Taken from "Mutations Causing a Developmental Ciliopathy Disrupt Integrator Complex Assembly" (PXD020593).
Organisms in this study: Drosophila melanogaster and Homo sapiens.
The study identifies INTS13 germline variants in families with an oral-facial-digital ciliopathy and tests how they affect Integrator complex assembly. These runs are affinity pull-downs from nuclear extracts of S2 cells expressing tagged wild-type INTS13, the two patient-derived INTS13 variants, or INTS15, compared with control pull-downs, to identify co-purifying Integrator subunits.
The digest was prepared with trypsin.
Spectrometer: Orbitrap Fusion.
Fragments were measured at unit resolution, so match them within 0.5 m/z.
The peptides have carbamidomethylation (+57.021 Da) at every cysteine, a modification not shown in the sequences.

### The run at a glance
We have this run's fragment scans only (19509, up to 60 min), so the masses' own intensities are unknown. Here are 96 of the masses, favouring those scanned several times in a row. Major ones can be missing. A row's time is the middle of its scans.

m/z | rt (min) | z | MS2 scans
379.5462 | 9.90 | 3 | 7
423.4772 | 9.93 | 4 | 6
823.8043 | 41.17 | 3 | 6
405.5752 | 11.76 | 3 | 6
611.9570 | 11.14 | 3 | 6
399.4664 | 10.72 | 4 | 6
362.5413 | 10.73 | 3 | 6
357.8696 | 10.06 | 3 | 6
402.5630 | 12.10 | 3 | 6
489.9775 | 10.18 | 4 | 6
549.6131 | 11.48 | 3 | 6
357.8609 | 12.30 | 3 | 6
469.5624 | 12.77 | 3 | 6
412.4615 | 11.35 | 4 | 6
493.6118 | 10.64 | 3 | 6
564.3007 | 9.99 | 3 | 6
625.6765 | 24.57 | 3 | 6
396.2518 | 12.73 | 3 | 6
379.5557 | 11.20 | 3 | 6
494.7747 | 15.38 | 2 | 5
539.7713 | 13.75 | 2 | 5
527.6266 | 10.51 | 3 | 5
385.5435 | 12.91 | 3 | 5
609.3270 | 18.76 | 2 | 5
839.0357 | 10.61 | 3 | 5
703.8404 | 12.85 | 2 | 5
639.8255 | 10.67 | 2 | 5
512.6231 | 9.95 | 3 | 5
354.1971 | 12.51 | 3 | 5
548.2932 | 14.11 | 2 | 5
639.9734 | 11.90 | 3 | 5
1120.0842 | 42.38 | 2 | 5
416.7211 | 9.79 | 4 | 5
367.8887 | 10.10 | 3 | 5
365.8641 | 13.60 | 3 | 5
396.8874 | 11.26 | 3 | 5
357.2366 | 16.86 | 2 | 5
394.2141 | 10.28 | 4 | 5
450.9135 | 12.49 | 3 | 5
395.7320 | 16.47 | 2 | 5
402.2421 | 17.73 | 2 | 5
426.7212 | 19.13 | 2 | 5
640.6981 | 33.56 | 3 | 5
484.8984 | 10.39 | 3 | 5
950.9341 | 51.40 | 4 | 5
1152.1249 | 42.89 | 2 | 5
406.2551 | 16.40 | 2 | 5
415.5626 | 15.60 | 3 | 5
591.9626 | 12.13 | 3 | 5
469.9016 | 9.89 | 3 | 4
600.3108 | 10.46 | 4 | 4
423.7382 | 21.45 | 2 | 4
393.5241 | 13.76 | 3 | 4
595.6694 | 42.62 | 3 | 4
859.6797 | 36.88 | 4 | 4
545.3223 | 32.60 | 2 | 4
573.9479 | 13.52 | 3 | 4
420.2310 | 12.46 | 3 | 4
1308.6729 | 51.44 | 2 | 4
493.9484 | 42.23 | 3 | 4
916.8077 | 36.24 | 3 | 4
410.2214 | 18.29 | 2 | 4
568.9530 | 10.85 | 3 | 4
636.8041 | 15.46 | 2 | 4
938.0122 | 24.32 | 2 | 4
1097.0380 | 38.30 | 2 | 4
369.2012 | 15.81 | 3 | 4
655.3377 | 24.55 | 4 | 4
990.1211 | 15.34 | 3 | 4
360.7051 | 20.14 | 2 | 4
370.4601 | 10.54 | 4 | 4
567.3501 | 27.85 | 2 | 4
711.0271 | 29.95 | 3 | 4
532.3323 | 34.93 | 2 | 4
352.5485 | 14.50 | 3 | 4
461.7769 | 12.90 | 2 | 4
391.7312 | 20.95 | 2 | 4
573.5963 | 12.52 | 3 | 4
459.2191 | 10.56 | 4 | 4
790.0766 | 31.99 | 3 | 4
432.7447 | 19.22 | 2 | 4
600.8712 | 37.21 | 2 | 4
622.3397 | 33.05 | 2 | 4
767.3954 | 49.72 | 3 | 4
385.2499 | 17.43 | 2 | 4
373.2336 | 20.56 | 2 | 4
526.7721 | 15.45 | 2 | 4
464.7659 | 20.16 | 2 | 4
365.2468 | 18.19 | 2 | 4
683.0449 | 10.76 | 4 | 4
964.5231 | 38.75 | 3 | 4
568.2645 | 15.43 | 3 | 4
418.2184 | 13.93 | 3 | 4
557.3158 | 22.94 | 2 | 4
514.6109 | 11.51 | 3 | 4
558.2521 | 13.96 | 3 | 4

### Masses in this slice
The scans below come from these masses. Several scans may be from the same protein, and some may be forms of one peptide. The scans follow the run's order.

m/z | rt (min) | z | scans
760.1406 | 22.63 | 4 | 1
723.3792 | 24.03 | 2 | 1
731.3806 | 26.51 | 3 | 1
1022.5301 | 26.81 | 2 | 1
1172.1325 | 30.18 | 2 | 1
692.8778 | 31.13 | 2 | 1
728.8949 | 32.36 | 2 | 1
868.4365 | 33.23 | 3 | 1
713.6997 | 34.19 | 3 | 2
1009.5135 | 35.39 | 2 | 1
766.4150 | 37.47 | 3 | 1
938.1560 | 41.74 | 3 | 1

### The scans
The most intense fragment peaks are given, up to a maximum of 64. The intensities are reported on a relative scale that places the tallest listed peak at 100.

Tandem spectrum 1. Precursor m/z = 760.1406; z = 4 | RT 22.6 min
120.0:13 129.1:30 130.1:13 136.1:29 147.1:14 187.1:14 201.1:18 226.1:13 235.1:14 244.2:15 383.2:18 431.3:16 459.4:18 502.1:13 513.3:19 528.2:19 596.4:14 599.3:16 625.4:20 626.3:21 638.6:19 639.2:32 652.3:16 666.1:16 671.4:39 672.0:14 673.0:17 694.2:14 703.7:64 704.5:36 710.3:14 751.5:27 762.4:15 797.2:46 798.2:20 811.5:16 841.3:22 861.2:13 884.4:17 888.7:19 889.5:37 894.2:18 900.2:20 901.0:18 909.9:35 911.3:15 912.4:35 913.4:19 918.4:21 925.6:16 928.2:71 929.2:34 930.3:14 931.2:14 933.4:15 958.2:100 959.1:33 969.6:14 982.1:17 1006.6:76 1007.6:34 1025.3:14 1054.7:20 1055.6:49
First choice: MNHPDAMMPPPPVHPHPQIPAGVLTQVK picked at isotope +1
ID confidence: confident, 99%
Source protein: CROL ALPHA (crol, O61360, Drosophila melanogaster)
Fragment annotation: 147.1 (y1 +K); 912.4 (y9); 811.5 (y15++); 861.2 (y16++ +V); 909.9 (y17++ +P); 958.2 (y18++ +P); 639.2 (y18+++); 703.7 (y20+++ +PP); 383.2 (b3 +MNH); 666.1 (b6 +PDA); 797.2 (b7 +M); 928.2 (b8 +M); 1025.3 (b9 +P); 596.4 (b16+++); 888.7 (b25+++); 129.1 (y1-H2O); 911.3 (b8-NH3); 933.4 (b17-H2O++); 513.3 (b9++ or y10++); 671.4 (b18+++ or y19+++); 931.2 (b26+++ or y26+++); 1006.6 (y19++ or b18++); 798.2 (b7 iso1); 913.4 (y9 iso1); 929.2 (b8 iso1)

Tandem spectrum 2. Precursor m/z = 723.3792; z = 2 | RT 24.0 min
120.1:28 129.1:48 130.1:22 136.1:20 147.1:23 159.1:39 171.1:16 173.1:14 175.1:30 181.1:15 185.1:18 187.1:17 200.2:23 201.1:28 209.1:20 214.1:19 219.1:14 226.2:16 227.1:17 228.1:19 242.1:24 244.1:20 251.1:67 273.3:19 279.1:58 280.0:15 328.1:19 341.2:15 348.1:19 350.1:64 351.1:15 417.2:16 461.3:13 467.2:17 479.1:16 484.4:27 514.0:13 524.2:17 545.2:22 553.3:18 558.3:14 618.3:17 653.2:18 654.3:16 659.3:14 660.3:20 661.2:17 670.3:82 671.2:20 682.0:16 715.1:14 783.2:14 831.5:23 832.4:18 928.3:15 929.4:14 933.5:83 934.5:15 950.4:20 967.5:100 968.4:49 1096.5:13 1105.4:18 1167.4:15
First choice: MFAEPSLPINQAK
ID confidence: confident, 99%
Source protein: Not1, isoform H (Not1, A0A0B4LEZ3, Drosophila melanogaster)
Fragment annotation: 147.1 (y1 +K); 670.3 (y6); 967.5 (y9 +PSL); 484.4 (y9++); 1096.5 (y10 +E); 279.1 (b2 +MF); 350.1 (b3 +A); 479.1 (b4 +E); 129.1 (y1-H2O); 200.2 (y2-H2O); 328.1 (y3-H2O); 251.1 (a2); 120.1 (immonium F); 351.1 (b3 iso1); 671.2 (y6 iso1); 968.4 (y9 iso1)

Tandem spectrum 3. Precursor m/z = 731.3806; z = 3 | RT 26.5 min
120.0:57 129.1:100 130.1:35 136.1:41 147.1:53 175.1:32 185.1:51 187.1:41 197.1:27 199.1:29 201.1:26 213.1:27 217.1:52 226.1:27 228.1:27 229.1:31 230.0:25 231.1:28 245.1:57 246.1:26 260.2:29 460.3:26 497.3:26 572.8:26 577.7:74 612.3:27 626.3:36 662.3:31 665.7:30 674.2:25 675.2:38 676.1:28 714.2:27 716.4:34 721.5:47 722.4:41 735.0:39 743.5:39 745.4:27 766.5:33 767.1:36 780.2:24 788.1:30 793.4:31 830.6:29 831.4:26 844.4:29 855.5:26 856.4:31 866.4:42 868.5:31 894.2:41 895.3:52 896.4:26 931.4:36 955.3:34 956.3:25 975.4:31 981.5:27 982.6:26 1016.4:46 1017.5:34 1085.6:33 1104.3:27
First choice: ETTEATQTWKPDVFVQALK
ID confidence: confident, 99%
Source protein: Not1, isoform H (Not1, A0A0B4LEZ3, Drosophila melanogaster)
Fragment annotation: 147.1 (y1 +K); 260.2 (y2 +L); 460.3 (y8++); 572.8 (y10++ +KP); 716.4 (y12++ +TW); 866.4 (y15++ +ATQ); 981.5 (y17++ +TE); 231.1 (b2 +ET); 129.1 (y1-H2O); 213.1 (b2-H2O); 844.4 (b8-H2O); 931.4 (b16++ or y16++); 120.0 (immonium F)

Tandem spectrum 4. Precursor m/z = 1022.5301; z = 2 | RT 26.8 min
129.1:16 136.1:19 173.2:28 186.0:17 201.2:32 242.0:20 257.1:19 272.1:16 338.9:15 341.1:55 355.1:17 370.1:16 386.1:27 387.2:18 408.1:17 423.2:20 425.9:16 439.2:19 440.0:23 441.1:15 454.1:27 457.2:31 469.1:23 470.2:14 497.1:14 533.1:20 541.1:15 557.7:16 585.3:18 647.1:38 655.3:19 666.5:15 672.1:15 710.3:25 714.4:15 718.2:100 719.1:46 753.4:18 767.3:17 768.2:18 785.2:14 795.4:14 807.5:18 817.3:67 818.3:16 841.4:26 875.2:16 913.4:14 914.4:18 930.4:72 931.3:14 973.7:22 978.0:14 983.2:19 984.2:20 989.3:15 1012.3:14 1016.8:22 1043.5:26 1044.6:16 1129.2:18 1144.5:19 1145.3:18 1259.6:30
First choice: SIANATNIDTLLVANQEEK
ID confidence: confident, 99%
Source protein: Not1, isoform H (Not1, A0A0B4LEZ3, Drosophila melanogaster)
Fragment annotation: 533.1 (y4); 647.1 (y5 +N); 718.2 (y6 +A); 817.3 (y7 +V); 930.4 (y8 +L); 1043.5 (y9 +L); 1144.5 (y10 +T); 1259.6 (y11 +D); 201.2 (b2 +SI); 272.1 (b3 +A); 386.1 (b4 +N); 457.2 (b5 +A); 785.2 (b8 +TNI); 129.1 (y1-H2O); 439.2 (b5-H2O); 440.0 (b5-NH3); 541.1 (b6-NH3); 655.3 (b7-NH3); 767.3 (b8-H2O); 913.4 (y8-NH3 or y17-H2O++); 719.1 (y6 iso1); 818.3 (y7 iso1); 931.3 (y8 iso1); 1044.6 (y9 iso1)

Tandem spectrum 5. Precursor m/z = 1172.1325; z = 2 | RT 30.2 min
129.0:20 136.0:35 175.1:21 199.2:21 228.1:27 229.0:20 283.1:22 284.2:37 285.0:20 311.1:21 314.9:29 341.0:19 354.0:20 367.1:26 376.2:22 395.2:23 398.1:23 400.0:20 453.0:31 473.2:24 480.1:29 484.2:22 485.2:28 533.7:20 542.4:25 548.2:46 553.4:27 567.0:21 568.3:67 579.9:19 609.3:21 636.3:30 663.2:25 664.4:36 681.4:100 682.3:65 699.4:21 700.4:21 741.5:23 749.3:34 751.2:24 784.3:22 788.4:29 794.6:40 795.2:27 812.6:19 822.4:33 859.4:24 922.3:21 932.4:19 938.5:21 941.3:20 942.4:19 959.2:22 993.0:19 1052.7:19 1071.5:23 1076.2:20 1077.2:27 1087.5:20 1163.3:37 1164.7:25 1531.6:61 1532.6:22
First choice: LIGLSNTIPSAISSGPGTEPIYR
ID confidence: fairly confident, 90%
Source protein: Not1, isoform H (Not1, A0A0B4LEZ3, Drosophila melanogaster)
Fragment annotation: 175.1 (y1 +R); 548.2 (y4 +PIY); 932.4 (y8); 1076.2 (y10 +SG); 1531.6 (y15); 284.2 (b3 +LIG); 484.2 (b5 +LS); 699.4 (b7 +NT); 812.6 (b8 +I); 681.4 (b7-H2O); 795.2 (b8-NH3); 199.2 (a2); 784.3 (a8); 136.0 (immonium Y); 1532.6 (y15 iso1)

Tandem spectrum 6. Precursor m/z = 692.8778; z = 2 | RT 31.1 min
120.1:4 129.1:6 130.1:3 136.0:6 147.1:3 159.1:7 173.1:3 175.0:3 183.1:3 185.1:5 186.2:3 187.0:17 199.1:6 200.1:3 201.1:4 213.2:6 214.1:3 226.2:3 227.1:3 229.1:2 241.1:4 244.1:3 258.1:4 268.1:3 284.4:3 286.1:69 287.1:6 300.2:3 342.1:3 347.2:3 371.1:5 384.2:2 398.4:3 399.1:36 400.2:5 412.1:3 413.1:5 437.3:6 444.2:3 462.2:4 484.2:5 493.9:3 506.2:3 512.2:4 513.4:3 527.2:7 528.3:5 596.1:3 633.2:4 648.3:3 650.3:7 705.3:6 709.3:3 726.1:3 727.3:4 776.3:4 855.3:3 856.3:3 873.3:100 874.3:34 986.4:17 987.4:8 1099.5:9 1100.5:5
First choice: DAVLIPAGWDSLK
ID confidence: confident, 99%
Source protein: Dynein light intermediate chain (Dlic, Q9VZ20, Drosophila melanogaster)
Fragment annotation: 147.1 (y1 +K); 347.2 (y3 +SL); 462.2 (y4 +D); 648.3 (y5 +W); 705.3 (y6 +G); 776.3 (y7 +A); 873.3 (y8 +P); 986.4 (y9 +I); 1099.5 (y10 +L); 187.0 (b2 +DA); 286.1 (b3 +V); 399.1 (b4 +L); 512.2 (b5 +I); 444.2 (y4-H2O); 855.3 (y8-H2O); 268.1 (b3-H2O); 258.1 (a3); 371.1 (a4); 484.2 (a5); 400.2 (b4 iso1); 874.3 (y8 iso1); 987.4 (y9 iso1); 1100.5 (y10 iso1)

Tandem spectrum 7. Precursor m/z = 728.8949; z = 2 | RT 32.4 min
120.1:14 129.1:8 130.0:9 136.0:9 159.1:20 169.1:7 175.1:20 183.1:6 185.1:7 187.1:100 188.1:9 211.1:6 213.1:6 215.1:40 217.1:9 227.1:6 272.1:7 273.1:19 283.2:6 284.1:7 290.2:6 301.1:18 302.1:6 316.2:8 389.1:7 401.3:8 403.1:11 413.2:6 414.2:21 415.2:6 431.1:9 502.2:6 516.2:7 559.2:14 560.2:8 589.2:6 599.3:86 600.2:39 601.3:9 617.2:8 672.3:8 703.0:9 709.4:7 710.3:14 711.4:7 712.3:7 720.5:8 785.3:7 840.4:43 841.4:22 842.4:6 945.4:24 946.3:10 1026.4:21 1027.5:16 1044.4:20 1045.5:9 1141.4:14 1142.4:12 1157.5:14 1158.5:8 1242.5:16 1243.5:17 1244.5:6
First choice: TITDWLQPIVDR
ID confidence: confident, 99%
Source protein: Not1, isoform H (Not1, A0A0B4LEZ3, Drosophila melanogaster)
Fragment annotation: 175.1 (y1 +R); 290.2 (y2 +D); 389.1 (y3 +V); 502.2 (y4 +I); 599.3 (y5 +P); 840.4 (y7 +LQ); 1026.4 (y8 +W); 1141.4 (y9 +D); 1242.5 (y10 +T); 215.1 (b2 +TI); 316.2 (b3 +T); 431.1 (b4 +D); 617.2 (b5 +W); 272.1 (y2-H2O); 273.1 (y2-NH3); 709.4 (y6-H2O); 710.3 (y6-NH3); 413.2 (b4-H2O); 187.1 (a2); 403.1 (a4); 589.2 (a5); 159.1 (immonium W); 600.2 (y5 iso1); 711.4 (y6-NH3 iso1); 1027.5 (y8 iso1); 1142.4 (y9 iso1)

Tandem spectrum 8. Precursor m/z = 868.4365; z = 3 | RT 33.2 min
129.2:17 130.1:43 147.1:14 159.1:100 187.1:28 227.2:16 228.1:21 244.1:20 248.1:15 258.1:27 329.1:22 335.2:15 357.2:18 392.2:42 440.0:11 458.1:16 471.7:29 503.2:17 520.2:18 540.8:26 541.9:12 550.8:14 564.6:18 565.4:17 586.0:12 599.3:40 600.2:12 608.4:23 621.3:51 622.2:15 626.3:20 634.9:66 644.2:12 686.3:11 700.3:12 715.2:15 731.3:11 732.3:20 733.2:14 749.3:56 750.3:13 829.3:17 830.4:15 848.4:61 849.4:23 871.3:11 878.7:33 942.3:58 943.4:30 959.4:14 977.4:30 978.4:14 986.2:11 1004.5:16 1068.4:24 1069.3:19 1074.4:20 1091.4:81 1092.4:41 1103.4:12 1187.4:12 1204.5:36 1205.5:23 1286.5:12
First choice: DAAAEKENLWSAILNEVQTQGSTK
ID confidence: confident, 99%
Source protein: Dynein light intermediate chain (Dlic, Q9VZ20, Drosophila melanogaster)
Fragment annotation: 147.1 (y1 +K); 248.1 (y2 +T); 335.2 (y3 +S); 392.2 (y4 +G); 520.2 (y5 +Q); 621.3 (y6 +T); 749.3 (y7 +Q); 848.4 (y8 +V); 977.4 (y9 +E); 1091.4 (y10 +N); 1204.5 (y11 +L); 187.1 (b2 +DA); 258.1 (b3 +A); 329.1 (b4 +A); 458.1 (b5 +E); 715.2 (b7 +KE); 829.3 (b8 +N); 942.3 (b9 +L); 471.7 (b9++); 564.6 (b10++ +W); 608.4 (b11++ +S); 1286.5 (b12 +A); 700.3 (b13++ +I); 878.7 (b16++ +LNE); 503.2 (y5-NH3); 731.3 (y7-H2O); 732.3 (y7-NH3); 959.4 (y9-H2O); 1074.4 (y10-NH3); 440.0 (b5-H2O); 634.9 (b12-H2O++); 1187.4 (a11 or y11-NH3); 159.1 (immonium W); 622.2 (y6 iso1); 750.3 (y7 iso1); 849.4 (y8 iso1); 943.4 (b9 iso1); 978.4 (y9 iso1); 1092.4 (y10 iso1); 1205.5 (y11 iso1)

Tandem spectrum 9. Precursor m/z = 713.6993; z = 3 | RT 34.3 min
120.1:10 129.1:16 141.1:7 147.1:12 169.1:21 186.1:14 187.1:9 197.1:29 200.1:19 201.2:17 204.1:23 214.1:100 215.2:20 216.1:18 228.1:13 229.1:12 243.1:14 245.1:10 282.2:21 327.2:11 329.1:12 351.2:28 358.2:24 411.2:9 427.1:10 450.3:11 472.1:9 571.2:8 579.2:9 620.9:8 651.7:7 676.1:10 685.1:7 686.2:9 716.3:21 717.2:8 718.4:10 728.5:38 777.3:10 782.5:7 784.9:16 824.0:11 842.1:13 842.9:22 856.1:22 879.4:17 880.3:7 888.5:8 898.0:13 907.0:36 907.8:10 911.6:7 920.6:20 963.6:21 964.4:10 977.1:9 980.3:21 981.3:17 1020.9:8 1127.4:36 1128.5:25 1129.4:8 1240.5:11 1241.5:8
First choice: VNIEDISQLFTYHEVFGK
ID confidence: confident, 99%
Source protein: CROL ALPHA (crol, O61360, Drosophila melanogaster)
Fragment annotation: 147.1 (y1 +K); 204.1 (y2 +G); 351.2 (y3 +F); 450.3 (y4 +V); 579.2 (y5 +E); 716.3 (y6 +H); 879.4 (y7 +Y); 980.3 (y8 +T); 1127.4 (y9 +F); 1240.5 (y10 +L); 620.9 (y10++); 685.1 (y11++ +Q); 728.5 (y12++ +S); 784.9 (y13++ +I); 842.9 (y14++ +D); 907.0 (y15++ +E); 963.6 (y16++ +I); 214.1 (b2 +VN); 327.2 (b3 +I); 571.2 (b5 +ED); 129.1 (y1-H2O); 898.0 (y15-H2O++); 197.1 (b2-NH3); 186.1 (a2 or y2-H2O); 120.1 (immonium F); 717.2 (y6 iso1); 880.3 (y7 iso1); 1128.5 (y9 iso1); 1241.5 (y10 iso1)

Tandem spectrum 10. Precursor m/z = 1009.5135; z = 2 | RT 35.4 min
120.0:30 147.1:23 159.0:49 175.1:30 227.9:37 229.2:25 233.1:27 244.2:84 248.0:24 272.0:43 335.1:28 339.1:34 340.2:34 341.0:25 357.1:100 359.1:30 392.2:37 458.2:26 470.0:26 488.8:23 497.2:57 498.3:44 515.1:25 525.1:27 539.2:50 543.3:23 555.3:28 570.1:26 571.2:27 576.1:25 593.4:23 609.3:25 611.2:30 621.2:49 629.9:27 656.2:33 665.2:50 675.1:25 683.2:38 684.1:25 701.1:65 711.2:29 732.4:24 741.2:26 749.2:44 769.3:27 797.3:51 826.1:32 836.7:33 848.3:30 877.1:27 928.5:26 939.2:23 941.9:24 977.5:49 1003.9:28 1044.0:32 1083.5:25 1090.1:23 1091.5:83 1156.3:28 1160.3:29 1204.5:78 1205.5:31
Against scan 8, this peptide measures about 585.28 Da lighter. The peaks in common include that scan's y3, y4, y6, y7, y8, y9, y10 and y11. Moved by the same mass: scan 8's b8 to 244.2 (b2 here), b9 to 357.1 (b3 here), b12 to 701.1 (b6 here).
First choice: ENLWSAILNEVQTQGSTK
ID confidence: confident, 99%
Source protein: Dynein light intermediate chain (Dlic, Q9VZ20, Drosophila melanogaster)
Fragment annotation: 147.1 (y1 +K); 248.0 (y2 +T); 335.1 (y3 +S); 392.2 (y4 +G); 621.2 (y6 +TQ); 749.2 (y7 +Q); 848.3 (y8 +V); 977.5 (y9 +E); 1091.5 (y10 +N); 1204.5 (y11 +L); 244.2 (b2 +EN); 357.1 (b3 +L); 543.3 (b4 +W); 701.1 (b6 +SA); 732.4 (y7-NH3); 339.1 (b3-H2O); 525.1 (b4-H2O); 683.2 (b6-H2O); 797.3 (b7-NH3); 159.0 (immonium W); 1205.5 (y11 iso1)

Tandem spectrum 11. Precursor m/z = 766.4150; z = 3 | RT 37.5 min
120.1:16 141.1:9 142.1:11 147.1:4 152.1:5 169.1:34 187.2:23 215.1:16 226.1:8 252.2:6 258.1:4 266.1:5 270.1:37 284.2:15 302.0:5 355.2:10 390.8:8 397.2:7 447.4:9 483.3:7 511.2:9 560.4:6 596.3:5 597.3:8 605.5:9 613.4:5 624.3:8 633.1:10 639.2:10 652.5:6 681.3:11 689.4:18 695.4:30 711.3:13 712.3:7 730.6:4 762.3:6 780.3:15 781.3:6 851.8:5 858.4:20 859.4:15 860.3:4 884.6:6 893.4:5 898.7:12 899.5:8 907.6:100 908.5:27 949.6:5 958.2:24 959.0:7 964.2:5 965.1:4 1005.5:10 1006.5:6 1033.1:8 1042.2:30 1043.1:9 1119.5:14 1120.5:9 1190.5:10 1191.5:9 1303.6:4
First choice: LTPATPGAEGVLANFFNSLLHK
ID confidence: confident, 99%
Source protein: Dynein light intermediate chain (Dlic, Q9VZ20, Drosophila melanogaster)
Fragment annotation: 147.1 (y1 +K); 284.2 (y2 +H); 397.2 (y3 +L); 597.3 (y5 +SL); 711.3 (y6 +N); 858.4 (y7 +F); 1005.5 (y8 +F); 1119.5 (y9 +N); 560.4 (y9++); 1190.5 (y10 +A); 1303.6 (y11 +L); 652.5 (y11++); 730.6 (y13++ +GV); 907.6 (y17++); 605.5 (y17+++); 958.2 (y18++ +T); 639.2 (y18+++); 1042.2 (y20++ +PA); 215.1 (b2 +LT); 266.1 (y2-H2O); 1033.1 (y20-H2O++); 187.2 (a2); 681.3 (a8); 355.2 (a4 or b8++); 120.1 (immonium F); 712.3 (y6 iso1); 1006.5 (y8 iso1); 1120.5 (y9 iso1); 1191.5 (y10 iso1)

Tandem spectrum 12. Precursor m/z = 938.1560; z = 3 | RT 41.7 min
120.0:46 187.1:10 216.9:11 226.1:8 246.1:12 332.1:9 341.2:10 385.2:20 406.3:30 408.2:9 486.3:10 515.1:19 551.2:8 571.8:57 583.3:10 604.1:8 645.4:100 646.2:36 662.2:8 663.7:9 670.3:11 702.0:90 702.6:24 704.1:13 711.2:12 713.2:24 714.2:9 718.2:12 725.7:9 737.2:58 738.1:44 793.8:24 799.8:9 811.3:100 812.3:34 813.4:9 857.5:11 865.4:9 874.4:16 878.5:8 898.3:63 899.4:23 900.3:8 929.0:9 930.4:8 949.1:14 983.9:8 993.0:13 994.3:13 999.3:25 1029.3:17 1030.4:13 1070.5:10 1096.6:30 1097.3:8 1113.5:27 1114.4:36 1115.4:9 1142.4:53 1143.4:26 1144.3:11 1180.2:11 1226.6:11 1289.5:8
First choice: FPAQNCPDVLFLALLNTSPPMTPLR
ID confidence: confident, 98%
Source protein: Not1, isoform H (Not1, A0A0B4LEZ3, Drosophila melanogaster)
Fragment annotation: 385.2 (y3 +PLR); 486.3 (y4 +T); 811.3 (y7 +PPM); 406.3 (y7++); 898.3 (y8 +S); 1113.5 (y10 +NT); 1226.6 (y11 +L); 670.3 (y12++ +L); 718.2 (b6); 930.4 (b8 +PD); 1029.3 (b9 +V); 1142.4 (b10 +L); 571.8 (b10++); 1289.5 (b11 +F); 645.4 (b11++); 702.0 (b12++ +L); 737.2 (b13++ +A); 793.8 (b14++ +L); 949.1 (b17-H2O++); 216.9 (a2); 1114.4 (a10); 999.3 (y9 or y18++); 120.0 (immonium F); 812.3 (y7 iso1); 899.4 (y8 iso1); 1030.4 (b9 iso1); 1143.4 (b10 iso1)

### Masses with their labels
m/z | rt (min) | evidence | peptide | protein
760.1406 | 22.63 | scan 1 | MNHPDAMMPPPPVHPHPQIPAGVLTQVK picked at isotope +1 | crol
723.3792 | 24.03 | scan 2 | MFAEPSLPINQAK | Not1
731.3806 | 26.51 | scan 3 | ETTEATQTWKPDVFVQALK | Not1
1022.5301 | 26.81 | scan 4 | SIANATNIDTLLVANQEEK | Not1
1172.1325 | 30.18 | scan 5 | LIGLSNTIPSAISSGPGTEPIYR | Not1
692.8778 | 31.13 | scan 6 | DAVLIPAGWDSLK | Dlic
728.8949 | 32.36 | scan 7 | TITDWLQPIVDR | Not1
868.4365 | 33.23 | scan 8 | DAAAEKENLWSAILNEVQTQGSTK | Dlic
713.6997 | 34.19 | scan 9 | VNIEDISQLFTYHEVFGK | crol
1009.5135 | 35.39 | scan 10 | ENLWSAILNEVQTQGSTK | Dlic
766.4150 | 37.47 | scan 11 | LTPATPGAEGVLANFFNSLLHK | Dlic
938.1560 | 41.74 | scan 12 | FPAQNCPDVLFLALLNTSPPMTPLR | Not1

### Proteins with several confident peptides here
- Scans 1 and 9: 2 peptides of CROL ALPHA (crol, O61360, Drosophila melanogaster). These scans cover residues 53-70 and 723-750 of its 962 residues.
- Scans 2, 3, 4, 5, 7 and 12: 6 peptides of Not1, isoform H (Not1, A0A0B4LEZ3, Drosophila melanogaster). These scans cover residues 409-427, 557-581, 1081-1103, 1134-1152, 1517-1528 and 2041-2053 of its 2511 residues.
- Scans 6, 8, 10 and 11: 4 peptides of Dynein light intermediate chain (Dlic, Q9VZ20, Drosophila melanogaster). These scans cover residues 22-45, 301-313 and 409-430 of its 493 residues.